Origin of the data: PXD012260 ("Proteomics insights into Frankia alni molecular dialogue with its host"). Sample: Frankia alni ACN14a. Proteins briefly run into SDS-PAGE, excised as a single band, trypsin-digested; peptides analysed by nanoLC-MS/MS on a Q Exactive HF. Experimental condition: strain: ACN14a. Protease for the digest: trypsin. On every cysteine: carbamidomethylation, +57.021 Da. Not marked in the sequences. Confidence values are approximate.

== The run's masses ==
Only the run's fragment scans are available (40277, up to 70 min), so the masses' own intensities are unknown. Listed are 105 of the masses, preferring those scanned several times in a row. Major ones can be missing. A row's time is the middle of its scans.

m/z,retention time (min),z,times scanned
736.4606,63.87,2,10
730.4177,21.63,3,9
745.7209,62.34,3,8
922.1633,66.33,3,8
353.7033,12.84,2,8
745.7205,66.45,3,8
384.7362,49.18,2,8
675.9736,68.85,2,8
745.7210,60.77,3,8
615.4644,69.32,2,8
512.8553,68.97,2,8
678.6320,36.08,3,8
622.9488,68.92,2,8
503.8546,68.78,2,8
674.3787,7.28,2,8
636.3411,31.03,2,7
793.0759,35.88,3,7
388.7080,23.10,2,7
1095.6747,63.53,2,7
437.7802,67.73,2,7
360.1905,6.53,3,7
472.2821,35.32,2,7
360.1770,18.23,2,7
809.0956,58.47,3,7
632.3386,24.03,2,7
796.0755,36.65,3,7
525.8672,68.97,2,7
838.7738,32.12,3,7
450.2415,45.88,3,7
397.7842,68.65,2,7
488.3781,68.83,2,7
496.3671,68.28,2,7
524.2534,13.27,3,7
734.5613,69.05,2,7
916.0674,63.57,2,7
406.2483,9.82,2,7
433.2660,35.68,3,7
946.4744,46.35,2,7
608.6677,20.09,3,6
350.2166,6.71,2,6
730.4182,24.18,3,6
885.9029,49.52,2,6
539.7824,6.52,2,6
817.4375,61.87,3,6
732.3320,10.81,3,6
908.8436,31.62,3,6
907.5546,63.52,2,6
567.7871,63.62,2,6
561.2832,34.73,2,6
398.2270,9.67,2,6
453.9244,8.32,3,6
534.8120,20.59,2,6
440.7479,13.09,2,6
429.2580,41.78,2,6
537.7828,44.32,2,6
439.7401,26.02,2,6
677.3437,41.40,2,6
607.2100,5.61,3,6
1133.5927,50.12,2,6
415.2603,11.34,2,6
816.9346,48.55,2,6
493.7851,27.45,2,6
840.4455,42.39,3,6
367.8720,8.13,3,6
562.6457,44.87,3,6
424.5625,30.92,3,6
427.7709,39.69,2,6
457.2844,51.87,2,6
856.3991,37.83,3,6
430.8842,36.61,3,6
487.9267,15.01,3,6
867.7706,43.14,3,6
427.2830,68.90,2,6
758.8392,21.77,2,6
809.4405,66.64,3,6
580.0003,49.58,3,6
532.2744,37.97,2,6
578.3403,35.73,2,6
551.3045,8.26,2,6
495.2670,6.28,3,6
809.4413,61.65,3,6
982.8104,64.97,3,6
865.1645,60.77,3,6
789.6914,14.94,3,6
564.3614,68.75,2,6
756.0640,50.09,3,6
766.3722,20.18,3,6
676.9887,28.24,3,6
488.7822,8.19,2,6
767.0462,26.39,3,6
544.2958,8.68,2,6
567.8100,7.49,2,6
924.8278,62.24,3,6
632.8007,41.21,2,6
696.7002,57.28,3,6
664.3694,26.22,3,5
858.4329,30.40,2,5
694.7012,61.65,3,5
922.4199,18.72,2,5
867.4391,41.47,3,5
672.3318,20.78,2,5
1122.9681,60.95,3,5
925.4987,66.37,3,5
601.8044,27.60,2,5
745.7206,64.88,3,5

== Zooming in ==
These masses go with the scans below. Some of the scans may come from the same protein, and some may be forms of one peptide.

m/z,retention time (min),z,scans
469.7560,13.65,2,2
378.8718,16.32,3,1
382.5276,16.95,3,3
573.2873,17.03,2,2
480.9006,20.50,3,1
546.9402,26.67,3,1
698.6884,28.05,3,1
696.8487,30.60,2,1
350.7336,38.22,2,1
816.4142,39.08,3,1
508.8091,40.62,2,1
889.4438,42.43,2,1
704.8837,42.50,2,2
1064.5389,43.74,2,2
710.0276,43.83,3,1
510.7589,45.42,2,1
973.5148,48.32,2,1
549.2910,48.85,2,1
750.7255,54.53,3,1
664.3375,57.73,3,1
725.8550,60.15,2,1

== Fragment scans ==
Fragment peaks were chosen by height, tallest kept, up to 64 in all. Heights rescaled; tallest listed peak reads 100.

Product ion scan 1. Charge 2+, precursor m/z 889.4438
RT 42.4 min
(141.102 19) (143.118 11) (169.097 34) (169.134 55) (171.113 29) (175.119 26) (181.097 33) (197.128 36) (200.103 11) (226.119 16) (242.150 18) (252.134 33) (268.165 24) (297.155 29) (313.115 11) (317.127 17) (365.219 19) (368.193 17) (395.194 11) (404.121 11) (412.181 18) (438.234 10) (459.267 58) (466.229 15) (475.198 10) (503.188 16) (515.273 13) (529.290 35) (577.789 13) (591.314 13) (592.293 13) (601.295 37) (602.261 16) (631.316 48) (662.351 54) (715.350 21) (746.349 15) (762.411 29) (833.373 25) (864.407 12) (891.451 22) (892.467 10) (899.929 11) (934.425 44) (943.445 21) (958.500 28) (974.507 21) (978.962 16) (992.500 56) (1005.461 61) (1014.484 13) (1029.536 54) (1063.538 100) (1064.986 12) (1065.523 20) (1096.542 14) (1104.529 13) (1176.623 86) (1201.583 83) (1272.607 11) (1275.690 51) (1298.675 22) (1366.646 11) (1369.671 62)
Peptide: ADGCVVIATESSSVNLR (confidence 99%)
Source protein: Peptidase (FRAAL6598, Q0RBG5)
Peaks accounted for:
(141.102 19)[unknown] (143.118 11)[unknown] (169.097 34)[unknown] (169.134 55)[unknown] (171.113 29)[unknown] (175.119 26)[y1] (181.097 33)[unknown] (197.128 36)[unknown] (200.103 11)[unknown] (226.119 16)[unknown] (242.150 18)[unknown] (252.134 33)[unknown] (268.165 24)[unknown] (297.155 29)[unknown] (313.115 11)[unknown] (317.127 17)[internal GCV] (365.219 19)[unknown] (368.193 17)[unknown] (395.194 11)[unknown] (404.121 11)[b4] (412.181 18)[unknown] (438.234 10)[unknown] (459.267 58)[unknown] (466.229 15)[unknown] (475.198 10)[a5] (503.188 16)[b5] (515.273 13)[unknown] (529.290 35)[unknown] (577.789 13)[unknown] (591.314 13)[unknown] (592.293 13)[unknown] (601.295 37)[unknown] (602.261 16)[b6] (631.316 48)[unknown] (662.351 54)[unknown] (715.350 21)[b7] (746.349 15)[unknown] (762.411 29)[y7] (833.373 25)[unknown] (864.407 12)[unknown] (891.451 22)[y8] (892.467 10)[unknown] (899.929 11)[unknown] (934.425 44)[unknown] (943.445 21)[unknown] (958.500 28)[unknown] (974.507 21)[unknown] (978.962 16)[unknown] (992.500 56)[y9] (1005.461 61)[unknown] (1014.484 13)[unknown] (1029.536 54)[unknown] (1063.538 100)[y10] (1064.986 12)[unknown] (1065.523 20)[unknown] (1096.542 14)[unknown] (1104.529 13)[unknown] (1176.623 86)[y11] (1201.583 83)[unknown] (1272.607 11)[unknown] (1275.690 51)[y12] (1298.675 22)[unknown] (1366.646 11)[unknown] (1369.671 62)[unknown]
Probable co-eluting peptide: APEPAPVPAQAPTAPAPVATSNGDGGIGR (3+, m/z 889.46): b2 (169.10), b4 (395.19), y5 (459.27), b5 (466.23), y7 (631.32), b7 (662.35), b10 (958.50), b11 (1029.54), b14 (1298.68)

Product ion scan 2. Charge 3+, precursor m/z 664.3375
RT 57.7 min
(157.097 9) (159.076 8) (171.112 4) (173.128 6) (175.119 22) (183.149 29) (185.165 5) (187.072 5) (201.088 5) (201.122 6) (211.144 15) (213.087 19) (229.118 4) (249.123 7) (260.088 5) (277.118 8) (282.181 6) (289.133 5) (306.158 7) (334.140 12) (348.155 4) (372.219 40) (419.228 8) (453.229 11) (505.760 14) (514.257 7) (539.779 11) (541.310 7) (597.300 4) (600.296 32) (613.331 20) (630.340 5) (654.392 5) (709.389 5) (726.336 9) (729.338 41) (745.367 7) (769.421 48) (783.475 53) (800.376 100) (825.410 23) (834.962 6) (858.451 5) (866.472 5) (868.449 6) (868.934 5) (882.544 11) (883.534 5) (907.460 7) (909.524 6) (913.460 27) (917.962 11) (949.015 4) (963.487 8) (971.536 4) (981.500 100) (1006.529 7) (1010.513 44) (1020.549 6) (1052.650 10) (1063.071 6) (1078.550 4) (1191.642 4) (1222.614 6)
Peptide: GVVERIDPDPLAEFFMR (confidence 99%)
Source protein: Pyridoxamine 5'-phosphate oxidase N-terminal domain-containing protein (FRAAL1619, Q0RQA2)
Peaks accounted for:
(157.097 9)[b2] (159.076 8)[unknown] (171.112 4)[unknown] (173.128 6)[unknown] (175.119 22)[y1] (183.149 29)[internal PL-CO] (185.165 5)[unknown] (187.072 5)[unknown] (201.088 5)[internal AE] (201.122 6)[internal VE-CO] (211.144 15)[internal PL] (213.087 19)[internal DP] (229.118 4)[internal VE] (249.123 7)[internal EF-CO] (260.088 5)[unknown] (277.118 8)[internal EF] (282.181 6)[internal PLA] (289.133 5)[y2-NH3] (306.158 7)[y2] (334.140 12)[unknown] (348.155 4)[internal AEF] (372.219 40)[unknown] (419.228 8)[unknown] (453.229 11)[y3] (505.760 14)[y8++] (514.257 7)[unknown] (539.779 11)[b10++] (541.310 7)[b5] (597.300 4)[unknown] (600.296 32)[y4] (613.331 20)[unknown] (630.340 5)[unknown] (654.392 5)[b6] (709.389 5)[unknown] (726.336 9)[unknown] (729.338 41)[y5] (745.367 7)[unknown] (769.421 48)[b7] (783.475 53)[unknown] (800.376 100)[y6] (825.410 23)[unknown] (834.962 6)[unknown] (858.451 5)[unknown] (866.472 5)[b8] (868.449 6)[unknown] (868.934 5)[unknown] (882.544 11)[unknown] (883.534 5)[unknown] (907.460 7)[unknown] (909.524 6)[unknown] (913.460 27)[y7] (917.962 11)[y15++] (949.015 4)[unknown] (963.487 8)[b9-H2O] (971.536 4)[unknown] (981.500 100)[b9] (1006.529 7)[unknown] (1010.513 44)[y8] (1020.549 6)[unknown] (1052.650 10)[unknown] (1063.071 6)[unknown] (1078.550 4)[b10] (1191.642 4)[b11] (1222.614 6)[unknown]

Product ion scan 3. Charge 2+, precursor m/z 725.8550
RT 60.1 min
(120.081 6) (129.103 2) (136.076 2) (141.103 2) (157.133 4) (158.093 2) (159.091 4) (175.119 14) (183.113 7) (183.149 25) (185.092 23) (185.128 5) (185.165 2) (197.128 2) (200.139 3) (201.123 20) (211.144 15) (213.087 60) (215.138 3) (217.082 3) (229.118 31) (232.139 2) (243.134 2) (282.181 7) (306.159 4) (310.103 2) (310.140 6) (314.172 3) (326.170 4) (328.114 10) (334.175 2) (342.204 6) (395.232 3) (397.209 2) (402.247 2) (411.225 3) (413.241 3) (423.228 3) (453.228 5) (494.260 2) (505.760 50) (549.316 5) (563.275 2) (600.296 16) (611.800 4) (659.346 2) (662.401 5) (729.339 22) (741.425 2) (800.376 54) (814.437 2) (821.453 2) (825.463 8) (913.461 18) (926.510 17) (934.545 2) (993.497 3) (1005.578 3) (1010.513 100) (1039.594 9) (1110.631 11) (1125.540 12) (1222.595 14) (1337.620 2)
Compared with scan 2, the neutral mass is about 540.30 Da lighter. Recurring here: scan 2's y2, y3, y4, y5, y6, y7, y8 and y8++. Shifted by that mass: scan 2's b7 to 229.12 (b2 here), b8 to 326.17 (b3 here).
Peptide: IDPDPLAEFFMR (confidence 99%)
Source protein: Pyridoxamine 5'-phosphate oxidase N-terminal domain-containing protein (FRAAL1619, Q0RQA2)
Peaks accounted for:
(120.081 6)[imm(F)] (129.103 2)[unknown] (136.076 2)[unknown] (141.103 2)[unknown] (157.133 4)[internal LA-CO] (158.093 2)[y1-NH3] (159.091 4)[unknown] (175.119 14)[y1] (183.113 7)[unknown] (183.149 25)[internal PL-CO] (185.092 23)[internal DP-CO] (185.128 5)[internal LA] (185.165 2)[unknown] (197.128 2)[unknown] (200.139 3)[unknown] (201.123 20)[a2] (211.144 15)[internal PL] (213.087 60)[internal DP] (215.138 3)[unknown] (217.082 3)[unknown] (229.118 31)[b2] (232.139 2)[unknown] (243.134 2)[unknown] (282.181 7)[internal PLA] (306.159 4)[y2] (310.103 2)[unknown] (310.140 6)[internal PDP] (314.172 3)[internal LAE] (326.170 4)[b3] (328.114 10)[internal DPD] (334.175 2)[unknown] (342.204 6)[unknown] (395.232 3)[unknown] (397.209 2)[internal DPLA] (402.247 2)[unknown] (411.225 3)[internal PLAE] (413.241 3)[unknown] (423.228 3)[unknown] (453.228 5)[y3] (494.260 2)[internal PDPLA] (505.760 50)[y8++] (549.316 5)[unknown] (563.275 2)[y9++] (600.296 16)[y4] (611.800 4)[y10++] (659.346 2)[unknown] (662.401 5)[unknown] (729.339 22)[y5] (741.425 2)[unknown] (800.376 54)[y6] (814.437 2)[unknown] (821.453 2)[unknown] (825.463 8)[unknown] (913.461 18)[y7] (926.510 17)[unknown] (934.545 2)[unknown] (993.497 3)[unknown] (1005.578 3)[unknown] (1010.513 100)[y8] (1039.594 9)[unknown] (1110.631 11)[unknown] (1125.540 12)[y9] (1222.595 14)[y10] (1337.620 2)[y11]

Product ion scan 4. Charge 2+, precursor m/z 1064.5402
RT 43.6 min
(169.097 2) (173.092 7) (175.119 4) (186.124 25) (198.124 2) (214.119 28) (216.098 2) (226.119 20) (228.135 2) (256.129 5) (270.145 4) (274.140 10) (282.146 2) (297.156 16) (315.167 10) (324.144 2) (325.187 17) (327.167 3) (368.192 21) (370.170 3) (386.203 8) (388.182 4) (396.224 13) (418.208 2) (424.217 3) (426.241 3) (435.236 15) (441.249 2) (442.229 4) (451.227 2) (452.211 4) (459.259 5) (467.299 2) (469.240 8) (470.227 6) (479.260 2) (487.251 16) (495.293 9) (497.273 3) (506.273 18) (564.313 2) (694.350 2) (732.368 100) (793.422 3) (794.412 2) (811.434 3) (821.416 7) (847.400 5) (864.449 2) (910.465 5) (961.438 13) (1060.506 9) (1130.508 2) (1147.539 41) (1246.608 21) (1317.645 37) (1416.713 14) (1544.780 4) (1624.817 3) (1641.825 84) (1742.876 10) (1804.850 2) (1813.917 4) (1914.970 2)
Peptide: NVTATPQVAVSVNDPEAPYR (confidence 99%)
Source protein: Pyridoxamine 5'-phosphate oxidase N-terminal domain-containing protein (FRAAL1619, Q0RQA2)
Peaks accounted for:
(169.097 2)[internal AP] (173.092 7)[internal TA] (175.119 4)[y1] (186.124 25)[a2] (198.124 2)[internal PQ-CO] (214.119 28)[b2] (216.098 2)[unknown] (226.119 20)[internal PQ] (228.135 2)[internal QV] (256.129 5)[internal TAT-H2O] (270.145 4)[internal ATP] (274.140 10)[internal TAT] (282.146 2)[unknown] (297.156 16)[b3-H2O] (315.167 10)[b3] (324.144 2)[unknown] (325.187 17)[internal PQV] (327.167 3)[internal TPQ] (368.192 21)[b4-H2O] (370.170 3)[unknown] (386.203 8)[b4] (388.182 4)[unknown] (396.224 13)[internal PQVA] (418.208 2)[y3-NH3] (424.217 3)[unknown] (426.241 3)[unknown] (435.236 15)[y3] (441.249 2)[unknown] (442.229 4)[unknown] (451.227 2)[unknown] (452.211 4)[unknown] (459.259 5)[a5] (467.299 2)[unknown] (469.240 8)[b5-H2O] (470.227 6)[b5-NH3] (479.260 2)[unknown] (487.251 16)[b5] (495.293 9)[internal PQVAV] (497.273 3)[unknown] (506.273 18)[y4] (564.313 2)[unknown] (694.350 2)[b7-H2O] (732.368 100)[y6] (793.422 3)[b8-H2O] (794.412 2)[b8-NH3] (811.434 3)[b8] (821.416 7)[y15++] (847.400 5)[y7] (864.449 2)[unknown] (910.465 5)[unknown] (961.438 13)[y8] (1060.506 9)[y9] (1130.508 2)[y10-NH3] (1147.539 41)[y10] (1246.608 21)[y11] (1317.645 37)[y12] (1416.713 14)[y13] (1544.780 4)[y14] (1624.817 3)[unknown] (1641.825 84)[y15] (1742.876 10)[y16] (1804.850 2)[unknown] (1813.917 4)[y17] (1914.970 2)[y18]

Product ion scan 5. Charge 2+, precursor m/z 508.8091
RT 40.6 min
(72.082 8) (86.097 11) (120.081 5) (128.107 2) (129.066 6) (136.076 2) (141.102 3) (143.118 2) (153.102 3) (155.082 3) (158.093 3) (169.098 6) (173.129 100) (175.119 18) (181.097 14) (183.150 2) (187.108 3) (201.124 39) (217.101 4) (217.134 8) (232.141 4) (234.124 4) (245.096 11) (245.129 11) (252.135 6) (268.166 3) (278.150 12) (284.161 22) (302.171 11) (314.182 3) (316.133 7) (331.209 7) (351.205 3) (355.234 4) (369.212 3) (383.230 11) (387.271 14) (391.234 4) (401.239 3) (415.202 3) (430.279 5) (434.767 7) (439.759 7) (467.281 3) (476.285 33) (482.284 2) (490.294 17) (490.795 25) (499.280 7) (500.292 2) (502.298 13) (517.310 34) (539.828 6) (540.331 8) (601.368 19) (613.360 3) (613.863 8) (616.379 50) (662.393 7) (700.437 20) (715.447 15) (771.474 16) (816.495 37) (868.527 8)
Peptide: SITVVSVVGR (confidence 99%)
Source protein: Peptidase (FRAAL6598, Q0RBG5)
Peaks accounted for:
(72.082 8)[imm(V)] (86.097 11)[imm(L/I)] (120.081 5)[unknown] (128.107 2)[unknown] (129.066 6)[unknown] (136.076 2)[unknown] (141.102 3)[unknown] (143.118 2)[unknown] (153.102 3)[unknown] (155.082 3)[unknown] (158.093 3)[y1-NH3] (169.098 6)[internal VS-H2O] (173.129 100)[a2] (175.119 18)[y1] (181.097 14)[unknown] (183.150 2)[unknown] (187.108 3)[internal VS] (201.124 39)[b2] (217.101 4)[unknown] (217.134 8)[unknown] (232.141 4)[y2] (234.124 4)[unknown] (245.096 11)[unknown] (245.129 11)[unknown] (252.135 6)[unknown] (268.166 3)[unknown] (278.150 12)[unknown] (284.161 22)[b3-H2O] (302.171 11)[b3] (314.182 3)[y3-NH3] (316.133 7)[unknown] (331.209 7)[y3] (351.205 3)[unknown] (355.234 4)[unknown] (369.212 3)[unknown] (383.230 11)[b4-H2O] (387.271 14)[unknown] (391.234 4)[unknown] (401.239 3)[b4] (415.202 3)[unknown] (430.279 5)[y4] (434.767 7)[unknown] (439.759 7)[unknown] (467.281 3)[unknown] (476.285 33)[unknown] (482.284 2)[unknown] (490.294 17)[unknown] (490.795 25)[unknown] (499.280 7)[unknown] (500.292 2)[precursor-NH3++] (502.298 13)[unknown] (517.310 34)[y5] (539.828 6)[unknown] (540.331 8)[unknown] (601.368 19)[unknown] (613.360 3)[unknown] (613.863 8)[unknown] (616.379 50)[y6] (662.393 7)[unknown] (700.437 20)[unknown] (715.447 15)[y7] (771.474 16)[unknown] (816.495 37)[y8] (868.527 8)[unknown]
Probable co-eluting peptide: M[Oxidation]PAVVDLVR (2+, m/z 508.28): b2 (245.10), b3 (316.13), y3 (387.27), b4 (415.20), y4 (502.30), y5 (601.37), y6 (700.44), y7 (771.47), y8 (868.53)

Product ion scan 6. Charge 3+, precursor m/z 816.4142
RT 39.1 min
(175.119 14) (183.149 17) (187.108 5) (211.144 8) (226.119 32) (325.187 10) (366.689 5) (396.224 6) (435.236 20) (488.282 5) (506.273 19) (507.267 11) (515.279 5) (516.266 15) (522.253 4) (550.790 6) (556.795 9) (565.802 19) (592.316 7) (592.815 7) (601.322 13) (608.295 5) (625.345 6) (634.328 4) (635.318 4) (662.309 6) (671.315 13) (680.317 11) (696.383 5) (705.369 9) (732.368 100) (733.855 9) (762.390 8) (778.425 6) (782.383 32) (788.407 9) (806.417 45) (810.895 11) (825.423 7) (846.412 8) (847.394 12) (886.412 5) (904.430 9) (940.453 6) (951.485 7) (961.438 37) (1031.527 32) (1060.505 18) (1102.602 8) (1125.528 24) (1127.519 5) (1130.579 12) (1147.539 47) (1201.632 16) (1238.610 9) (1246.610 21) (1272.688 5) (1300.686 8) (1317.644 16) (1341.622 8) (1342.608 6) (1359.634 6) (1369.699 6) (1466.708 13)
Against scan 4, the neutral mass is about 319.15 Da heavier. Shared peaks include scan 4's y4, y6, y7, y8, y9, y10, y11 and y12. Moved by the same mass: scan 4's b3 to 634.33 (b5 here), b4 to 705.37 (b6 here), b5 to 806.42 (b7 here).
Peptide: YRNVTATPQVAVSVNDPEAPYR (confidence 99%)
Source protein: Pyridoxamine 5'-phosphate oxidase N-terminal domain-containing protein (FRAAL1619, Q0RQA2)
Peaks accounted for:
(175.119 14)[y1] (183.149 17)[unknown] (187.108 5)[internal VS] (211.144 8)[unknown] (226.119 32)[internal PQ] (325.187 10)[internal PQV] (366.689 5)[y6++] (396.224 6)[internal PQVA] (435.236 20)[y3] (488.282 5)[unknown] (506.273 19)[y4] (507.267 11)[b9-H2O++] (515.279 5)[unknown] (516.266 15)[b9++] (522.253 4)[unknown] (550.790 6)[unknown] (556.795 9)[b10-H2O++] (565.802 19)[b10++] (592.316 7)[b11-H2O++] (592.815 7)[b11-H2O++ isotope] (601.322 13)[b11++] (608.295 5)[unknown] (625.345 6)[unknown] (634.328 4)[b5] (635.318 4)[y5] (662.309 6)[unknown] (671.315 13)[unknown] (680.317 11)[unknown] (696.383 5)[unknown] (705.369 9)[b6] (732.368 100)[y6] (733.855 9)[unknown] (762.390 8)[unknown] (778.425 6)[a7] (782.383 32)[unknown] (788.407 9)[b7-H2O] (806.417 45)[b7] (810.895 11)[unknown] (825.423 7)[unknown] (846.412 8)[unknown] (847.394 12)[y7] (886.412 5)[unknown] (904.430 9)[unknown] (940.453 6)[unknown] (951.485 7)[unknown] (961.438 37)[y8] (1031.527 32)[b9] (1060.505 18)[y9] (1102.602 8)[unknown] (1125.528 24)[unknown] (1127.519 5)[unknown] (1130.579 12)[unknown] (1147.539 47)[y10] (1201.632 16)[b11] (1238.610 9)[unknown] (1246.610 21)[y11] (1272.688 5)[unknown] (1300.686 8)[unknown] (1317.644 16)[y12] (1341.622 8)[unknown] (1342.608 6)[unknown] (1359.634 6)[unknown] (1369.699 6)[unknown] (1466.708 13)[unknown]

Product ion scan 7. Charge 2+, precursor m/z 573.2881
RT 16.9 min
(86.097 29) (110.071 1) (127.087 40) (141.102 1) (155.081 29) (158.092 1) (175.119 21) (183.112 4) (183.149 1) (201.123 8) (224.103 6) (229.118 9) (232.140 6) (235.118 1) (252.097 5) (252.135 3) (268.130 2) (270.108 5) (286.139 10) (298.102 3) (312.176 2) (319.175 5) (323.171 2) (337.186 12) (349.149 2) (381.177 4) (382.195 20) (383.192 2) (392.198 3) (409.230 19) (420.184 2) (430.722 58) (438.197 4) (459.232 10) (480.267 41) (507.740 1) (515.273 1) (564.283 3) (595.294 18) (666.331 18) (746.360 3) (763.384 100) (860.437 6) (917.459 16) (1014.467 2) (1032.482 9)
Peptide: LDGPPADAPHR (confidence 99%)
Source protein: Pyridoxamine 5'-phosphate oxidase N-terminal domain-containing protein (FRAAL1619, Q0RQA2)
Peaks accounted for:
(86.097 29)[imm(L/I)] (110.071 1)[imm(H)] (127.087 40)[internal GP-CO] (141.102 1)[unknown] (155.081 29)[internal GP] (158.092 1)[y1-NH3] (175.119 21)[y1] (183.112 4)[unknown] (183.149 1)[unknown] (201.123 8)[a2] (224.103 6)[unknown] (229.118 9)[b2] (232.140 6)[unknown] (235.118 1)[internal PH] (252.097 5)[unknown] (252.135 3)[internal GPP] (268.130 2)[b3-H2O] (270.108 5)[internal DGP] (286.139 10)[b3] (298.102 3)[unknown] (312.176 2)[y2] (319.175 5)[unknown] (323.171 2)[internal GPPA] (337.186 12)[unknown] (349.149 2)[unknown] (381.177 4)[internal PPAD] (382.195 20)[y7++] (383.192 2)[b4] (392.198 3)[unknown] (409.230 19)[y3] (420.184 2)[unknown] (430.722 58)[y8++] (438.197 4)[unknown] (459.232 10)[y9++] (480.267 41)[y4] (507.740 1)[y10-H2O++] (515.273 1)[unknown] (564.283 3)[precursor-H2O++] (595.294 18)[y5] (666.331 18)[y6] (746.360 3)[y7-NH3] (763.384 100)[y7] (860.437 6)[y8] (917.459 16)[y9] (1014.467 2)[y10-H2O] (1032.482 9)[y10]

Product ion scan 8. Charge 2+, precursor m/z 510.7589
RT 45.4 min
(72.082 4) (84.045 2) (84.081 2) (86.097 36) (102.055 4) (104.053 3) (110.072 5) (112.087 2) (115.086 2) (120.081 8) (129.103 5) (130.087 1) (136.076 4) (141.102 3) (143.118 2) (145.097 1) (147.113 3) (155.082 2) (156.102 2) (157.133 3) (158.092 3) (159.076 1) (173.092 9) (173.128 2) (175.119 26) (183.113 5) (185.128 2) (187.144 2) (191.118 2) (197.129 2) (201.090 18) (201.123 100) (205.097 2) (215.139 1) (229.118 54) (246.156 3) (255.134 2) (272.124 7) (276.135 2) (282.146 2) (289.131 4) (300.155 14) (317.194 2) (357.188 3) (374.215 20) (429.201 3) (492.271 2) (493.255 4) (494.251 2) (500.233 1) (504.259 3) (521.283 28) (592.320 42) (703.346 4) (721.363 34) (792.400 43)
Peptide: DLAEAFGAAR (confidence 99%)
Source protein: Peptidase (FRAAL6598, Q0RBG5)
Peaks accounted for:
(72.082 4)[unknown] (84.045 2)[imm(E-H2O)] (84.081 2)[unknown] (86.097 36)[imm(L/I)] (102.055 4)[imm(E)] (104.053 3)[unknown] (110.072 5)[unknown] (112.087 2)[imm(R-NH3)] (115.086 2)[unknown] (120.081 8)[imm(F)] (129.103 5)[unknown] (130.087 1)[unknown] (136.076 4)[unknown] (141.102 3)[unknown] (143.118 2)[unknown] (145.097 1)[unknown] (147.113 3)[unknown] (155.082 2)[unknown] (156.102 2)[unknown] (157.133 3)[internal LA-CO] (158.092 3)[y1-NH3] (159.076 1)[unknown] (173.092 9)[unknown] (173.128 2)[unknown] (175.119 26)[y1] (183.113 5)[unknown] (185.128 2)[internal LA] (187.144 2)[unknown] (191.118 2)[unknown] (197.129 2)[unknown] (201.090 18)[unknown] (201.123 100)[a2] (205.097 2)[internal FG] (215.139 1)[unknown] (229.118 54)[b2] (246.156 3)[y2] (255.134 2)[unknown] (272.124 7)[internal AEA] (276.135 2)[internal AFG] (282.146 2)[b3-H2O] (289.131 4)[unknown] (300.155 14)[b3] (317.194 2)[y3] (357.188 3)[y4-NH3] (374.215 20)[y4] (429.201 3)[b4] (492.271 2)[unknown] (493.255 4)[unknown] (494.251 2)[unknown] (500.233 1)[b5] (504.259 3)[y5-NH3] (521.283 28)[y5] (592.320 42)[y6] (703.346 4)[y7-H2O] (721.363 34)[y7] (792.400 43)[y8]

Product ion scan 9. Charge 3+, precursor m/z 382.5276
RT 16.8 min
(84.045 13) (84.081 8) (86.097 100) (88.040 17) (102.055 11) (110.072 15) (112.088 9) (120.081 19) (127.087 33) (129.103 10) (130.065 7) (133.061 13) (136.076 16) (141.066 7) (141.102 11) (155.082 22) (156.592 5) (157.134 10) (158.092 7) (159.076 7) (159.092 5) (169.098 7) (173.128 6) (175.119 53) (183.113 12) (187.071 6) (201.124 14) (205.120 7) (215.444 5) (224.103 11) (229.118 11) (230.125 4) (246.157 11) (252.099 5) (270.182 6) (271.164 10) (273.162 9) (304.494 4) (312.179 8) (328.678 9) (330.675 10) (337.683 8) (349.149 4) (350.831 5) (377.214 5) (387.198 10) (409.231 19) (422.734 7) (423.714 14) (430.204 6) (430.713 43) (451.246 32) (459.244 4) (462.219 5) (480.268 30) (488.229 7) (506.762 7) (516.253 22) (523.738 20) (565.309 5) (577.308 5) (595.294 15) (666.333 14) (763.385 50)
Same neutral mass as scan 7, in a different charge state and at about the same time. The peaks in common include scan 7's b2, y1, y2, y3, y4, y5, y6 and y7.
Peptide: LDGPPADAPHR (confidence 99%)
Source protein: Pyridoxamine 5'-phosphate oxidase N-terminal domain-containing protein (FRAAL1619, Q0RQA2)
Peaks accounted for:
(84.045 13)[unknown] (84.081 8)[unknown] (86.097 100)[imm(L/I)] (88.040 17)[imm(D)] (102.055 11)[unknown] (110.072 15)[imm(H)] (112.088 9)[imm(R-NH3)] (120.081 19)[unknown] (127.087 33)[unknown] (129.103 10)[unknown] (130.065 7)[unknown] (133.061 13)[unknown] (136.076 16)[unknown] (141.066 7)[unknown] (141.102 11)[unknown] (155.082 22)[unknown] (156.592 5)[y2++] (157.134 10)[unknown] (158.092 7)[y1-NH3] (159.076 7)[unknown] (159.092 5)[unknown] (169.098 7)[unknown] (173.128 6)[unknown] (175.119 53)[y1] (183.113 12)[unknown] (187.071 6)[unknown] (201.124 14)[a2] (205.120 7)[y3++] (215.444 5)[unknown] (224.103 11)[unknown] (229.118 11)[b2] (230.125 4)[unknown] (246.157 11)[unknown] (252.099 5)[unknown] (270.182 6)[unknown] (271.164 10)[unknown] (273.162 9)[unknown] (304.494 4)[unknown] (312.179 8)[y2] (328.678 9)[unknown] (330.675 10)[unknown] (337.683 8)[unknown] (349.149 4)[unknown] (350.831 5)[unknown] (377.214 5)[unknown] (387.198 10)[unknown] (409.231 19)[y3] (422.734 7)[unknown] (423.714 14)[unknown] (430.204 6)[unknown] (430.713 43)[unknown] (451.246 32)[unknown] (459.244 4)[unknown] (462.219 5)[unknown] (480.268 30)[y4] (488.229 7)[unknown] (506.762 7)[unknown] (516.253 22)[unknown] (523.738 20)[unknown] (565.309 5)[unknown] (577.308 5)[unknown] (595.294 15)[y5] (666.333 14)[y6] (763.385 50)[y7]

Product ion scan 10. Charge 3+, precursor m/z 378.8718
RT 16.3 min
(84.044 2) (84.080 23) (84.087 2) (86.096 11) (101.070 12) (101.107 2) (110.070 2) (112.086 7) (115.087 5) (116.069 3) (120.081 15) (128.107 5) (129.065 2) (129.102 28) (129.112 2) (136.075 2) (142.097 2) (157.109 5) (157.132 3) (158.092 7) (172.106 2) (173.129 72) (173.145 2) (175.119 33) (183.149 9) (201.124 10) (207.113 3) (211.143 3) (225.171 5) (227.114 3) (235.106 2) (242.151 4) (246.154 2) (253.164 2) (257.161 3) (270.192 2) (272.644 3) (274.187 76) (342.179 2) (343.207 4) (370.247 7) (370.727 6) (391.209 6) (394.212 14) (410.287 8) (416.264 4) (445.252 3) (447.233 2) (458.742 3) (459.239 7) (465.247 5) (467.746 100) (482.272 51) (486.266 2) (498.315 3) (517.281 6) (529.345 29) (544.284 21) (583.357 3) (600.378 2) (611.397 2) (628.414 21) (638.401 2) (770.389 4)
Peptide: TVFSRPGGGTR (confidence 99%)
Source protein: Peptidase (FRAAL6598, Q0RBG5)
Peaks accounted for:
(84.044 2)[unknown] (84.080 23)[unknown] (84.087 2)[unknown] (86.096 11)[unknown] (101.070 12)[unknown] (101.107 2)[unknown] (110.070 2)[unknown] (112.086 7)[imm(R-NH3)] (115.087 5)[unknown] (116.069 3)[unknown] (120.081 15)[imm(F)] (128.107 5)[unknown] (129.065 2)[unknown] (129.102 28)[unknown] (129.112 2)[imm(R)] (136.075 2)[unknown] (142.097 2)[unknown] (157.109 5)[y1-H2O] (157.132 3)[unknown] (158.092 7)[y1-NH3] (172.106 2)[unknown] (173.129 72)[a2] (173.145 2)[unknown] (175.119 33)[y1] (183.149 9)[unknown] (201.124 10)[b2] (207.113 3)[internal FS-CO] (211.143 3)[unknown] (225.171 5)[unknown] (227.114 3)[unknown] (235.106 2)[internal FS] (242.151 4)[unknown] (246.154 2)[unknown] (253.164 2)[unknown] (257.161 3)[unknown] (270.192 2)[unknown] (272.644 3)[y6++] (274.187 76)[unknown] (342.179 2)[y7-NH3++] (343.207 4)[unknown] (370.247 7)[unknown] (370.727 6)[unknown] (391.209 6)[internal FSR] (394.212 14)[y8++] (410.287 8)[unknown] (416.264 4)[unknown] (445.252 3)[unknown] (447.233 2)[y5] (458.742 3)[y9-H2O++] (459.239 7)[unknown] (465.247 5)[unknown] (467.746 100)[y9++] (482.272 51)[unknown] (486.266 2)[unknown] (498.315 3)[unknown] (517.281 6)[y10++] (529.345 29)[unknown] (544.284 21)[y6] (583.357 3)[unknown] (600.378 2)[unknown] (611.397 2)[unknown] (628.414 21)[unknown] (638.401 2)[unknown] (770.389 4)[y8-NH3]

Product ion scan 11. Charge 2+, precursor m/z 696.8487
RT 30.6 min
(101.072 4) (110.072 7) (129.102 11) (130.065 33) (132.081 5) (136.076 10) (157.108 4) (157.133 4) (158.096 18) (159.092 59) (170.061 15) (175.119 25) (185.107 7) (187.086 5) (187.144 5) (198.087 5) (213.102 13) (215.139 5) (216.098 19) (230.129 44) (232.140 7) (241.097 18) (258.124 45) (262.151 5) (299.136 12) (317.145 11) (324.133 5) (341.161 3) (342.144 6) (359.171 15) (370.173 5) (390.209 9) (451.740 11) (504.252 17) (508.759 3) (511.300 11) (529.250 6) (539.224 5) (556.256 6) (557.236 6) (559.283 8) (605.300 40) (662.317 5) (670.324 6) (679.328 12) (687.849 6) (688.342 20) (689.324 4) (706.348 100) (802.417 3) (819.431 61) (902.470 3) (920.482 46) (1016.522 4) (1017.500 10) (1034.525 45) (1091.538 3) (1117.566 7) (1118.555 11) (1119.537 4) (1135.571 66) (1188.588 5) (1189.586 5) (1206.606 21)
Peptide: WATNTLTTNGASR (confidence 99%)
Source protein: Peptidase (FRAAL6598, Q0RBG5)
Peaks accounted for:
(101.072 4)[unknown] (110.072 7)[unknown] (129.102 11)[unknown] (130.065 33)[unknown] (132.081 5)[unknown] (136.076 10)[unknown] (157.108 4)[y1-H2O] (157.133 4)[unknown] (158.096 18)[unknown] (159.092 59)[imm(W)] (170.061 15)[unknown] (175.119 25)[y1] (185.107 7)[unknown] (187.086 5)[unknown] (187.144 5)[internal TL-CO] (198.087 5)[internal TN-H2O] (213.102 13)[unknown] (215.139 5)[internal TL] (216.098 19)[internal TN] (230.129 44)[a2] (232.140 7)[unknown] (241.097 18)[unknown] (258.124 45)[b2] (262.151 5)[y2] (299.136 12)[internal TNT-H2O] (317.145 11)[internal TNT] (324.133 5)[unknown] (341.161 3)[b3-H2O] (342.144 6)[unknown] (359.171 15)[b3] (370.173 5)[unknown] (390.209 9)[y4] (451.740 11)[y9-H2O++] (504.252 17)[y5] (508.759 3)[y10-H2O++] (511.300 11)[unknown] (529.250 6)[unknown] (539.224 5)[unknown] (556.256 6)[b5-H2O] (557.236 6)[b5-NH3] (559.283 8)[y11-H2O++] (605.300 40)[y6] (662.317 5)[unknown] (670.324 6)[b6-NH3] (679.328 12)[unknown] (687.849 6)[precursor-H2O++] (688.342 20)[unknown] (689.324 4)[y7-NH3] (706.348 100)[y7] (802.417 3)[unknown] (819.431 61)[y8] (902.470 3)[y9-H2O] (920.482 46)[y9] (1016.522 4)[y10-H2O] (1017.500 10)[y10-NH3] (1034.525 45)[y10] (1091.538 3)[unknown] (1117.566 7)[y11-H2O] (1118.555 11)[y11-NH3] (1119.537 4)[unknown] (1135.571 66)[y11] (1188.588 5)[y12-H2O] (1189.586 5)[y12-NH3] (1206.606 21)[y12]

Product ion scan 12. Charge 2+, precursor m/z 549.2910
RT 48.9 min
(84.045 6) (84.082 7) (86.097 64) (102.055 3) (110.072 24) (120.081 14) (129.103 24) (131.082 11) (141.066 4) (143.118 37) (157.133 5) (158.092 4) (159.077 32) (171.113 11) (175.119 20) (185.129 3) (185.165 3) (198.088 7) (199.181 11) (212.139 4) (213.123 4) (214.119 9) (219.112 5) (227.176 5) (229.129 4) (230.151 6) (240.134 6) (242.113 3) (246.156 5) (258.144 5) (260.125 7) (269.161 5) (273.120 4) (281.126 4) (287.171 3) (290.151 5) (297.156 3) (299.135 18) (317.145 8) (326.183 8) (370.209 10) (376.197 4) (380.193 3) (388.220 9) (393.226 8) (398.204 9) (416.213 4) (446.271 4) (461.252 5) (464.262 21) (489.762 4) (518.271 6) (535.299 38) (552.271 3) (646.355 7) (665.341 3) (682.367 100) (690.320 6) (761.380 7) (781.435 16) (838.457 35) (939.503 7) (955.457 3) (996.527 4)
Peptide: TGTGVFAAFAR (confidence 99%)
Source protein: Peptidase (FRAAL6598, Q0RBG5)
Peaks accounted for:
(84.045 6)[unknown] (84.082 7)[unknown] (86.097 64)[unknown] (102.055 3)[unknown] (110.072 24)[unknown] (120.081 14)[imm(F)] (129.103 24)[unknown] (131.082 11)[a2] (141.066 4)[b2-H2O] (143.118 37)[unknown] (157.133 5)[unknown] (158.092 4)[y1-NH3] (159.077 32)[b2] (171.113 11)[unknown] (175.119 20)[y1] (185.129 3)[unknown] (185.165 3)[unknown] (198.088 7)[unknown] (199.181 11)[unknown] (212.139 4)[unknown] (213.123 4)[unknown] (214.119 9)[unknown] (219.112 5)[internal FA] (227.176 5)[unknown] (229.129 4)[y2-NH3] (230.151 6)[unknown] (240.134 6)[internal TGV-H2O] (242.113 3)[b3-H2O] (246.156 5)[y2] (258.144 5)[internal TGV] (260.125 7)[b3] (269.161 5)[unknown] (273.120 4)[unknown] (281.126 4)[unknown] (287.171 3)[unknown] (290.151 5)[internal FAA] (297.156 3)[unknown] (299.135 18)[b4-H2O] (317.145 8)[b4] (326.183 8)[unknown] (370.209 10)[unknown] (376.197 4)[y3-NH3] (380.193 3)[unknown] (388.220 9)[a5] (393.226 8)[y3] (398.204 9)[b5-H2O] (416.213 4)[b5] (446.271 4)[unknown] (461.252 5)[y9-H2O++] (464.262 21)[y4] (489.762 4)[y10-H2O++] (518.271 6)[y5-NH3] (535.299 38)[y5] (552.271 3)[unknown] (646.355 7)[unknown] (665.341 3)[y6-NH3] (682.367 100)[y6] (690.320 6)[unknown] (761.380 7)[unknown] (781.435 16)[y7] (838.457 35)[y8] (939.503 7)[y9] (955.457 3)[unknown] (996.527 4)[y10]

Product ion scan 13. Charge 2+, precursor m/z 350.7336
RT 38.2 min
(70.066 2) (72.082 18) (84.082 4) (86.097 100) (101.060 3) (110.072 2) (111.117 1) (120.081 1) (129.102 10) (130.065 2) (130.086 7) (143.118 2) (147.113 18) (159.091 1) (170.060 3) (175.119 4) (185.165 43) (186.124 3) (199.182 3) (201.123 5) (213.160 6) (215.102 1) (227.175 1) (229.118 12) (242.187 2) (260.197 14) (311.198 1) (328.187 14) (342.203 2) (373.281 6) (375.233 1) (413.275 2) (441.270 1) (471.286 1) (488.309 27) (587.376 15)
Peptide: unidentified

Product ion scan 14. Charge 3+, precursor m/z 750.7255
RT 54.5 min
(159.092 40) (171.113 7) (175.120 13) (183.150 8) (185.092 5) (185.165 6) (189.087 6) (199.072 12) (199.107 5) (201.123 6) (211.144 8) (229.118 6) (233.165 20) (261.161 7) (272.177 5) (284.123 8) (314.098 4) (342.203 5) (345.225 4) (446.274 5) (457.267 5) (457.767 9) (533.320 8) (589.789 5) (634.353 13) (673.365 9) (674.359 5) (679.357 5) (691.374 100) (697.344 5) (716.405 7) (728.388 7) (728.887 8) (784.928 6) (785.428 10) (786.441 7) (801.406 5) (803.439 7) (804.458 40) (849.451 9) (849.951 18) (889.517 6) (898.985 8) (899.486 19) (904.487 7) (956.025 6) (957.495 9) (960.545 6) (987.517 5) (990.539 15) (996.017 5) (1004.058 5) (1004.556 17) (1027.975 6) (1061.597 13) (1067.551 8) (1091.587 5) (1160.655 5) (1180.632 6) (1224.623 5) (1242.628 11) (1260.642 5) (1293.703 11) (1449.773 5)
Peptide: LFGFAQHGVTTTWLGTSTGLR (confidence 99%)
Source protein: Peptidase (FRAAL6598, Q0RBG5)
Peaks accounted for:
(159.092 40)[imm(W)] (171.113 7)[internal LG] (175.120 13)[y1] (183.150 8)[unknown] (185.092 5)[unknown] (185.165 6)[unknown] (189.087 6)[internal TS] (199.072 12)[unknown] (199.107 5)[unknown] (201.123 6)[internal VT] (211.144 8)[unknown] (229.118 6)[unknown] (233.165 20)[a2] (261.161 7)[b2] (272.177 5)[unknown] (284.123 8)[unknown] (314.098 4)[unknown] (342.203 5)[unknown] (345.225 4)[y3] (446.274 5)[y4] (457.267 5)[unknown] (457.767 9)[unknown] (533.320 8)[unknown] (589.789 5)[unknown] (634.353 13)[y6] (673.365 9)[y7-H2O] (674.359 5)[unknown] (679.357 5)[unknown] (691.374 100)[y7] (697.344 5)[unknown] (716.405 7)[unknown] (728.388 7)[unknown] (728.887 8)[unknown] (784.928 6)[unknown] (785.428 10)[unknown] (786.441 7)[y8-H2O] (801.406 5)[b7] (803.439 7)[unknown] (804.458 40)[y8] (849.451 9)[unknown] (849.951 18)[unknown] (889.517 6)[unknown] (898.985 8)[unknown] (899.486 19)[unknown] (904.487 7)[unknown] (956.025 6)[unknown] (957.495 9)[b9] (960.545 6)[unknown] (987.517 5)[unknown] (990.539 15)[y9] (996.017 5)[unknown] (1004.058 5)[unknown] (1004.556 17)[unknown] (1027.975 6)[unknown] (1061.597 13)[unknown] (1067.551 8)[unknown] (1091.587 5)[y10] (1160.655 5)[unknown] (1180.632 6)[unknown] (1224.623 5)[unknown] (1242.628 11)[b12-H2O] (1260.642 5)[b12] (1293.703 11)[unknown] (1449.773 5)[y14]

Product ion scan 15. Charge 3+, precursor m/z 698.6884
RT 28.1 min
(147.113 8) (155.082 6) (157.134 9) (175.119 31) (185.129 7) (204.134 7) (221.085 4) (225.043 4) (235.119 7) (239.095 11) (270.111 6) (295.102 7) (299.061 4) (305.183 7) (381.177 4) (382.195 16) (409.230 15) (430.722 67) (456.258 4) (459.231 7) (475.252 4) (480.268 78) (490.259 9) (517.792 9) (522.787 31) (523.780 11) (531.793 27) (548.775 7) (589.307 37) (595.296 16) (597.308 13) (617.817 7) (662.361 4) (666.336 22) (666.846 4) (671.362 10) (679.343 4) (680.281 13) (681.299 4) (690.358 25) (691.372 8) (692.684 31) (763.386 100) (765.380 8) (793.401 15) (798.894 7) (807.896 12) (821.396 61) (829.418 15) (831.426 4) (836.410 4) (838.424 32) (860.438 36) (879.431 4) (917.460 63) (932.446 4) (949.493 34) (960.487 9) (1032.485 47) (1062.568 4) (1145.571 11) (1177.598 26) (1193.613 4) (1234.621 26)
Against scan 7, the neutral mass is about 948.48 Da heavier. Shared peaks include scan 7's y6, y7, y7++, y8, y8++, y9, y9++ and y10. Moved by the same mass: that scan's b2 to 1177.60 (b10 here), b3 to 1234.62 (b11 here).
Peptide: LADRYAMKLDGPPADAPHR (confidence 99%)
Source protein: Pyridoxamine 5'-phosphate oxidase N-terminal domain-containing protein (FRAAL1619, Q0RQA2)
Peaks accounted for:
(147.113 8)[unknown] (155.082 6)[internal GP] (157.134 9)[a2] (175.119 31)[y1] (185.129 7)[b2] (204.134 7)[unknown] (221.085 4)[unknown] (225.043 4)[unknown] (235.119 7)[internal PH] (239.095 11)[unknown] (270.111 6)[unknown] (295.102 7)[unknown] (299.061 4)[unknown] (305.183 7)[unknown] (381.177 4)[internal PPAD] (382.195 16)[y7++] (409.230 15)[y3] (430.722 67)[y8++] (456.258 4)[b4] (459.231 7)[y9++] (475.252 4)[b8++] (480.268 78)[y4] (490.259 9)[unknown] (517.792 9)[unknown] (522.787 31)[b9-H2O++] (523.780 11)[unknown] (531.793 27)[b9++] (548.775 7)[unknown] (589.307 37)[b10++] (595.296 16)[y5] (597.308 13)[unknown] (617.817 7)[b11++] (662.361 4)[a6] (666.336 22)[y6] (666.846 4)[unknown] (671.362 10)[unknown] (679.343 4)[unknown] (680.281 13)[unknown] (681.299 4)[unknown] (690.358 25)[b6] (691.372 8)[unknown] (692.684 31)[precursor-H2O+++] (763.386 100)[y7] (765.380 8)[unknown] (793.401 15)[a7] (798.894 7)[b15-H2O++] (807.896 12)[b15++] (821.396 61)[b7] (829.418 15)[unknown] (831.426 4)[unknown] (836.410 4)[unknown] (838.424 32)[unknown] (860.438 36)[y8] (879.431 4)[unknown] (917.460 63)[y9] (932.446 4)[unknown] (949.493 34)[b8] (960.487 9)[b18++] (1032.485 47)[y10] (1062.568 4)[b9] (1145.571 11)[y11] (1177.598 26)[b10] (1193.613 4)[unknown] (1234.621 26)[b11]

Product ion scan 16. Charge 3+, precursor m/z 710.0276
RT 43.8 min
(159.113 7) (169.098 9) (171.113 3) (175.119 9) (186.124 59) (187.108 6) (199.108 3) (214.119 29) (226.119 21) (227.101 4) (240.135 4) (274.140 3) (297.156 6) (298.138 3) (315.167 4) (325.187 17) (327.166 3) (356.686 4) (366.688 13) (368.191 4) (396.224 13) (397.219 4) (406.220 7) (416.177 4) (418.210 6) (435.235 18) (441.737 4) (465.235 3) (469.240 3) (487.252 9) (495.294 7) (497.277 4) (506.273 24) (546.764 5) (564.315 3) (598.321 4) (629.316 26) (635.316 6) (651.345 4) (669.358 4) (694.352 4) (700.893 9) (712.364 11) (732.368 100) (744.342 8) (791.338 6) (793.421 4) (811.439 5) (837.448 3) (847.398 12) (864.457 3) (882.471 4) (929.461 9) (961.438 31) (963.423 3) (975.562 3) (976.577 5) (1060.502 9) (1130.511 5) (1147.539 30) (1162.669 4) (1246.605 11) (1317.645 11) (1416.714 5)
The same neutral mass as scan 4, at another charge and at about the same time. Shared peaks include that scan's y6, y7, y8, y9, y10, y11, y12 and y13.
Peptide: NVTATPQVAVSVNDPEAPYR (confidence 99%)
Source protein: Pyridoxamine 5'-phosphate oxidase N-terminal domain-containing protein (FRAAL1619, Q0RQA2)
Peaks accounted for:
(159.113 7)[internal VS-CO] (169.098 9)[internal AP] (171.113 3)[internal VA] (175.119 9)[y1] (186.124 59)[a2] (187.108 6)[internal VS] (199.108 3)[internal TP] (214.119 29)[b2] (226.119 21)[internal PQ] (227.101 4)[internal PE] (240.135 4)[unknown] (274.140 3)[internal TAT] (297.156 6)[b3-H2O] (298.138 3)[b3-NH3] (315.167 4)[b3] (325.187 17)[internal PQV] (327.166 3)[internal TPQ] (356.686 4)[unknown] (366.688 13)[y6++] (368.191 4)[b4-H2O] (396.224 13)[internal PQVA] (397.219 4)[unknown] (406.220 7)[unknown] (416.177 4)[internal SVND] (418.210 6)[y3-NH3] (435.235 18)[y3] (441.737 4)[unknown] (465.235 3)[unknown] (469.240 3)[b5-H2O] (487.252 9)[b5] (495.294 7)[internal PQVAV] (497.277 4)[unknown] (506.273 24)[y4] (546.764 5)[unknown] (564.315 3)[unknown] (598.321 4)[unknown] (629.316 26)[unknown] (635.316 6)[y5] (651.345 4)[unknown] (669.358 4)[unknown] (694.352 4)[b7-H2O] (700.893 9)[unknown] (712.364 11)[b7] (732.368 100)[y6] (744.342 8)[unknown] (791.338 6)[unknown] (793.421 4)[b8-H2O] (811.439 5)[b8] (837.448 3)[unknown] (847.398 12)[y7] (864.457 3)[b9-H2O] (882.471 4)[b9] (929.461 9)[unknown] (961.438 31)[y8] (963.423 3)[unknown] (975.562 3)[unknown] (976.577 5)[unknown] (1060.502 9)[y9] (1130.511 5)[y10-NH3] (1147.539 30)[y10] (1162.669 4)[unknown] (1246.605 11)[y11] (1317.645 11)[y12] (1416.714 5)[y13]

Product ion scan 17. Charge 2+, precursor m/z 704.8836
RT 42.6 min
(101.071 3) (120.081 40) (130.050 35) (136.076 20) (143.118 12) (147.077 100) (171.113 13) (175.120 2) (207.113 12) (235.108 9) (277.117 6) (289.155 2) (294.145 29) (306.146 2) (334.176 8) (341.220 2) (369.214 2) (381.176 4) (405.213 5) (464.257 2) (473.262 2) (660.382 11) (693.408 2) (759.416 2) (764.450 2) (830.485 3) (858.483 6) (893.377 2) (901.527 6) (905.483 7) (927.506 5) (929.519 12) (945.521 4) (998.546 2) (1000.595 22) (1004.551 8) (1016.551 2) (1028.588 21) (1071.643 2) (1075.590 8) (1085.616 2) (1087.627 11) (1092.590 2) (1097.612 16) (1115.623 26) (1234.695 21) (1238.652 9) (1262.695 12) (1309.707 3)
Peptide: VAYAVRPTAVSFQ (confidence 99%)
Source protein: Pyridoxamine 5'-phosphate oxidase N-terminal domain-containing protein (FRAAL1619, Q0RQA2)
Peaks accounted for:
(101.071 3)[imm(Q)] (120.081 40)[imm(F)] (130.050 35)[y1-NH3] (136.076 20)[imm(Y)] (143.118 12)[a2] (147.077 100)[y1] (171.113 13)[b2] (175.120 2)[unknown] (207.113 12)[internal AY-CO] (235.108 9)[internal AY] (277.117 6)[y2-NH3] (289.155 2)[unknown] (294.145 29)[y2] (306.146 2)[internal AYA] (334.176 8)[b3] (341.220 2)[unknown] (369.214 2)[internal PTAV] (381.176 4)[y3] (405.213 5)[b4] (464.257 2)[unknown] (473.262 2)[unknown] (660.382 11)[b6] (693.408 2)[unknown] (759.416 2)[unknown] (764.450 2)[unknown] (830.485 3)[a8] (858.483 6)[b8] (893.377 2)[unknown] (901.527 6)[a9] (905.483 7)[y8] (927.506 5)[unknown] (929.519 12)[b9] (945.521 4)[unknown] (998.546 2)[unknown] (1000.595 22)[a10] (1004.551 8)[y9] (1016.551 2)[unknown] (1028.588 21)[b10] (1071.643 2)[unknown] (1075.590 8)[y10] (1085.616 2)[unknown] (1087.627 11)[a11] (1092.590 2)[unknown] (1097.612 16)[b11-H2O] (1115.623 26)[b11] (1234.695 21)[a12] (1238.652 9)[y11] (1262.695 12)[b12] (1309.707 3)[unknown]

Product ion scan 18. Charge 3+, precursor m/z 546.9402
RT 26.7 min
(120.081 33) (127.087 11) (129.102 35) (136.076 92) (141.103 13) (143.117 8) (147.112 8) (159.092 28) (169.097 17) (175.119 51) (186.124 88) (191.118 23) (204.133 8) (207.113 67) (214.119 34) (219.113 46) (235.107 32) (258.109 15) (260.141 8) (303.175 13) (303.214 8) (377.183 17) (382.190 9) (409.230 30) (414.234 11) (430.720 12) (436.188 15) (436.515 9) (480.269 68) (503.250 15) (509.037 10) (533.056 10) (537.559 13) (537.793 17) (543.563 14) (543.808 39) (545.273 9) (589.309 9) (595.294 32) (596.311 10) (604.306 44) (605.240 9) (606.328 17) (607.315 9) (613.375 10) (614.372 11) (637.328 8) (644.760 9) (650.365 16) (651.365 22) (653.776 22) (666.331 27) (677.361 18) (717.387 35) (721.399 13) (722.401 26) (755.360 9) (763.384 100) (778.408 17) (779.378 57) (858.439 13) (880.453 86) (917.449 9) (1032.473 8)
Relative to scan 15, this peptide measures about 455.24 Da lighter. Recurring here: that scan's y4, y5, y6, y7, y7++, y8++, y9 and y10. Moved by the same mass: that scan's b6 to 235.11 (b2 here), b9 to 607.32 (b5 here), b11 to 779.38 (b7 here).
Peptide: YAMKLDGPPADAPHR (confidence 99%)
Source protein: Pyridoxamine 5'-phosphate oxidase N-terminal domain-containing protein (FRAAL1619, Q0RQA2)
Peaks accounted for:
(120.081 33)[unknown] (127.087 11)[unknown] (129.102 35)[unknown] (136.076 92)[imm(Y)] (141.103 13)[unknown] (143.117 8)[unknown] (147.112 8)[unknown] (159.092 28)[unknown] (169.097 17)[unknown] (175.119 51)[y1] (186.124 88)[unknown] (191.118 23)[unknown] (204.133 8)[unknown] (207.113 67)[a2] (214.119 34)[unknown] (219.113 46)[unknown] (235.107 32)[b2] (258.109 15)[internal ADA] (260.141 8)[unknown] (303.175 13)[unknown] (303.214 8)[unknown] (377.183 17)[unknown] (382.190 9)[y7++] (409.230 30)[y3] (414.234 11)[internal KLDG] (430.720 12)[y8++] (436.188 15)[unknown] (436.515 9)[unknown] (480.269 68)[y4] (503.250 15)[unknown] (509.037 10)[unknown] (533.056 10)[unknown] (537.559 13)[unknown] (537.793 17)[unknown] (543.563 14)[unknown] (543.808 39)[unknown] (545.273 9)[unknown] (589.309 9)[b5-H2O] (595.294 32)[y5] (596.311 10)[unknown] (604.306 44)[unknown] (605.240 9)[unknown] (606.328 17)[unknown] (607.315 9)[b5] (613.375 10)[unknown] (614.372 11)[unknown] (637.328 8)[y12++] (644.760 9)[unknown] (650.365 16)[unknown] (651.365 22)[unknown] (653.776 22)[unknown] (666.331 27)[y6] (677.361 18)[unknown] (717.387 35)[unknown] (721.399 13)[unknown] (722.401 26)[unknown] (755.360 9)[unknown] (763.384 100)[y7] (778.408 17)[unknown] (779.378 57)[b7] (858.439 13)[unknown] (880.453 86)[unknown] (917.449 9)[y9] (1032.473 8)[y10]

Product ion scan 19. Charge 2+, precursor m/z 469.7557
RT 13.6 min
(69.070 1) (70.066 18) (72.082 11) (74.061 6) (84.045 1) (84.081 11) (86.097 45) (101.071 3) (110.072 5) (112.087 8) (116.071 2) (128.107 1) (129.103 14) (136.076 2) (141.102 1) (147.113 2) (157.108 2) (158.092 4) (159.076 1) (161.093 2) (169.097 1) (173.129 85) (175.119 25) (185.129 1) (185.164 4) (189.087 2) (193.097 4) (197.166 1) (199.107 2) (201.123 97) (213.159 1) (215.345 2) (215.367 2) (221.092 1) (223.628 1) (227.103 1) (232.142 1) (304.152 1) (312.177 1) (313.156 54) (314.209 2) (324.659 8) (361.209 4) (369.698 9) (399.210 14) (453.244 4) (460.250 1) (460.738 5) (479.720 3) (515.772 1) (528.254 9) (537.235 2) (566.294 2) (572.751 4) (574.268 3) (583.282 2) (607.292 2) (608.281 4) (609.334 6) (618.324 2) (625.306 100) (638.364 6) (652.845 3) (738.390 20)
Peptide: TVIPESHR (confidence 99%)
Source protein: Pyridoxamine 5'-phosphate oxidase N-terminal domain-containing protein (FRAAL1619, Q0RQA2)
Peaks accounted for:
(69.070 1)[unknown] (70.066 18)[imm(P)] (72.082 11)[imm(V)] (74.061 6)[a1] (84.045 1)[imm(E-H2O)] (84.081 11)[unknown] (86.097 45)[imm(L/I)] (101.071 3)[unknown] (110.072 5)[imm(H)] (112.087 8)[imm(R-NH3)] (116.071 2)[unknown] (128.107 1)[unknown] (129.103 14)[unknown] (136.076 2)[unknown] (141.102 1)[unknown] (147.113 2)[unknown] (157.108 2)[y1-H2O] (158.092 4)[y1-NH3] (159.076 1)[unknown] (161.093 2)[unknown] (169.097 1)[unknown] (173.129 85)[a2] (175.119 25)[y1] (185.129 1)[unknown] (185.164 4)[internal VI-CO] (189.087 2)[unknown] (193.097 4)[unknown] (197.166 1)[unknown] (199.107 2)[internal PE-CO] (201.123 97)[b2] (213.159 1)[internal VI] (215.345 2)[unknown] (215.367 2)[unknown] (221.092 1)[unknown] (223.628 1)[unknown] (227.103 1)[internal PE] (232.142 1)[unknown] (304.152 1)[y5-H2O++] (312.177 1)[y2] (313.156 54)[y5++] (314.209 2)[b3] (324.659 8)[unknown] (361.209 4)[unknown] (369.698 9)[y6++] (399.210 14)[y3] (453.244 4)[unknown] (460.250 1)[unknown] (460.738 5)[unknown] (479.720 3)[unknown] (515.772 1)[unknown] (528.254 9)[y4] (537.235 2)[unknown] (566.294 2)[unknown] (572.751 4)[unknown] (574.268 3)[unknown] (583.282 2)[unknown] (607.292 2)[y5-H2O] (608.281 4)[y5-NH3] (609.334 6)[unknown] (618.324 2)[unknown] (625.306 100)[y5] (638.364 6)[unknown] (652.845 3)[unknown] (738.390 20)[y6]

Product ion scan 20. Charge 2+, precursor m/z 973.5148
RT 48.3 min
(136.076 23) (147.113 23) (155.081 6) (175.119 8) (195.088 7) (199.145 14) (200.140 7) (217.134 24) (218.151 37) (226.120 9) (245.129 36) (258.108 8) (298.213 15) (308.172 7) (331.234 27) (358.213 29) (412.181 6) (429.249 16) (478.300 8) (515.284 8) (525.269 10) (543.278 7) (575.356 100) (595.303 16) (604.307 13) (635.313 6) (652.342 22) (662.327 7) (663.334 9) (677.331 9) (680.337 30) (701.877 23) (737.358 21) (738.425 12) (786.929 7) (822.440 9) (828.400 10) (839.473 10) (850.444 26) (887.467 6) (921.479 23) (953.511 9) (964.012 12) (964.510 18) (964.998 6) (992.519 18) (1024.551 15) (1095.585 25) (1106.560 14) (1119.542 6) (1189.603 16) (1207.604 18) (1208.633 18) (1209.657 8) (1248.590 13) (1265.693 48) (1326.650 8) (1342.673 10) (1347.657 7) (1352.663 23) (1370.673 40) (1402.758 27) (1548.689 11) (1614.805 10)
Peptide: not identified

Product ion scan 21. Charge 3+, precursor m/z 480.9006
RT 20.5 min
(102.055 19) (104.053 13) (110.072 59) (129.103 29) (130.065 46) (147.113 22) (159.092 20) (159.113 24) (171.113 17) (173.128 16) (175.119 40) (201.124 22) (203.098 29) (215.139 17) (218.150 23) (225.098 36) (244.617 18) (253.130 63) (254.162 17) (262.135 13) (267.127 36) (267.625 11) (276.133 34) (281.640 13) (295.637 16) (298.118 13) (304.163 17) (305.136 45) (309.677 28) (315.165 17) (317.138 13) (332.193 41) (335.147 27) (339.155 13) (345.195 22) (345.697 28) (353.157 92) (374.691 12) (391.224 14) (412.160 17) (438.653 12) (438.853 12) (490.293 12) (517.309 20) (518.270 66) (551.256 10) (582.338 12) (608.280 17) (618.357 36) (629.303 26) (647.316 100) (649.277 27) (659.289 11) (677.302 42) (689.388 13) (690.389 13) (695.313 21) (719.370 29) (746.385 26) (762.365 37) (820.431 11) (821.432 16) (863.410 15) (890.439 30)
Peptide: HSQPTGSVEWNAK (confidence 99%)
Source protein: Peptidase (FRAAL6598, Q0RBG5)
Peaks accounted for:
(102.055 19)[imm(E)] (104.053 13)[unknown] (110.072 59)[imm(H)] (129.103 29)[y1-H2O] (130.065 46)[unknown] (147.113 22)[y1] (159.092 20)[imm(W)] (159.113 24)[unknown] (171.113 17)[unknown] (173.128 16)[unknown] (175.119 40)[unknown] (201.124 22)[y2-NH3] (203.098 29)[unknown] (215.139 17)[unknown] (218.150 23)[y2] (225.098 36)[b2] (244.617 18)[unknown] (253.130 63)[unknown] (254.162 17)[unknown] (262.135 13)[unknown] (267.127 36)[b5-H2O++] (267.625 11)[unknown] (276.133 34)[b5++] (281.640 13)[unknown] (295.637 16)[b6-H2O++] (298.118 13)[unknown] (304.163 17)[unknown] (305.136 45)[unknown] (309.677 28)[unknown] (315.165 17)[y3-NH3] (317.138 13)[unknown] (332.193 41)[y3] (335.147 27)[b3-H2O] (339.155 13)[b7-H2O++] (345.195 22)[unknown] (345.697 28)[unknown] (353.157 92)[b3] (374.691 12)[unknown] (391.224 14)[unknown] (412.160 17)[unknown] (438.653 12)[unknown] (438.853 12)[unknown] (490.293 12)[unknown] (517.309 20)[unknown] (518.270 66)[y4] (551.256 10)[b5] (582.338 12)[unknown] (608.280 17)[b6] (618.357 36)[unknown] (629.303 26)[y5-H2O] (647.316 100)[y5] (649.277 27)[unknown] (659.289 11)[unknown] (677.302 42)[b7-H2O] (689.388 13)[unknown] (690.389 13)[unknown] (695.313 21)[b7] (719.370 29)[unknown] (746.385 26)[y6] (762.365 37)[unknown] (820.431 11)[unknown] (821.432 16)[unknown] (863.410 15)[unknown] (890.439 30)[y8]
Probable co-eluting peptide: RPHVQAMTSAALR (3+, m/z 479.93): y1 (175.12), b2 (254.16), b3 (391.22), y5 (517.31), y6 (618.36), b6 (689.39), b7 (820.43)

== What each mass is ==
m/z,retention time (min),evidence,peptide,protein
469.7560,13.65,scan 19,TVIPESHR,Pyridoxamine 5'-phosphate oxidase N-terminal domain-containing protein (Q0RQA2)
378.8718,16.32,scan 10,TVFSRPGGGTR,Peptidase (Q0RBG5)
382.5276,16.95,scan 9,LDGPPADAPHR,Pyridoxamine 5'-phosphate oxidase N-terminal domain-containing protein (Q0RQA2)
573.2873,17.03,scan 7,LDGPPADAPHR,Pyridoxamine 5'-phosphate oxidase N-terminal domain-containing protein (Q0RQA2)
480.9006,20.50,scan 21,HSQPTGSVEWNAK,Peptidase (Q0RBG5)
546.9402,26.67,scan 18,YAMKLDGPPADAPHR,Pyridoxamine 5'-phosphate oxidase N-terminal domain-containing protein (Q0RQA2)
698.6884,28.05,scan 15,LADRYAMKLDGPPADAPHR,Pyridoxamine 5'-phosphate oxidase N-terminal domain-containing protein (Q0RQA2)
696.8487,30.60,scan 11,WATNTLTTNGASR,Peptidase (Q0RBG5)
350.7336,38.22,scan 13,unknown,-
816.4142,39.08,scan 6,YRNVTATPQVAVSVNDPEAPYR,Pyridoxamine 5'-phosphate oxidase N-terminal domain-containing protein (Q0RQA2)
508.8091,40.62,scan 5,SITVVSVVGR,Peptidase (Q0RBG5)
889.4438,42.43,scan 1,ADGCVVIATESSSVNLR,Peptidase (Q0RBG5)
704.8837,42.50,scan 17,VAYAVRPTAVSFQ,Pyridoxamine 5'-phosphate oxidase N-terminal domain-containing protein (Q0RQA2)
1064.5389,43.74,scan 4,NVTATPQVAVSVNDPEAPYR,Pyridoxamine 5'-phosphate oxidase N-terminal domain-containing protein (Q0RQA2)
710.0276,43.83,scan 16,NVTATPQVAVSVNDPEAPYR,Pyridoxamine 5'-phosphate oxidase N-terminal domain-containing protein (Q0RQA2)
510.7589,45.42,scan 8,DLAEAFGAAR,Peptidase (Q0RBG5)
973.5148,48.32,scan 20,unknown,-
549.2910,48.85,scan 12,TGTGVFAAFAR,Peptidase (Q0RBG5)
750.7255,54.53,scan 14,LFGFAQHGVTTTWLGTSTGLR,Peptidase (Q0RBG5)
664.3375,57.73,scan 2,GVVERIDPDPLAEFFMR,Pyridoxamine 5'-phosphate oxidase N-terminal domain-containing protein (Q0RQA2)
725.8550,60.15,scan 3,IDPDPLAEFFMR,Pyridoxamine 5'-phosphate oxidase N-terminal domain-containing protein (Q0RQA2)

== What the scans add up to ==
- Scans 1, 5, 8, 10, 11, 12, 14 and 21: 8 peptides of Peptidase (FRAAL6598, Q0RBG5). These scans cover residues 41-70, 73-82, 166-186, 192-212, 215-227 and 304-314 of its 509 residues.
- Scans 2, 3, 4, 6, 7, 9, 15, 16, 17, 18 and 19: 9 peptides of Pyridoxamine 5'-phosphate oxidase N-terminal domain-containing protein (FRAAL1619, Q0RQA2). These scans cover residues 2-9, 54-75 and 81-129 of its 129 residues.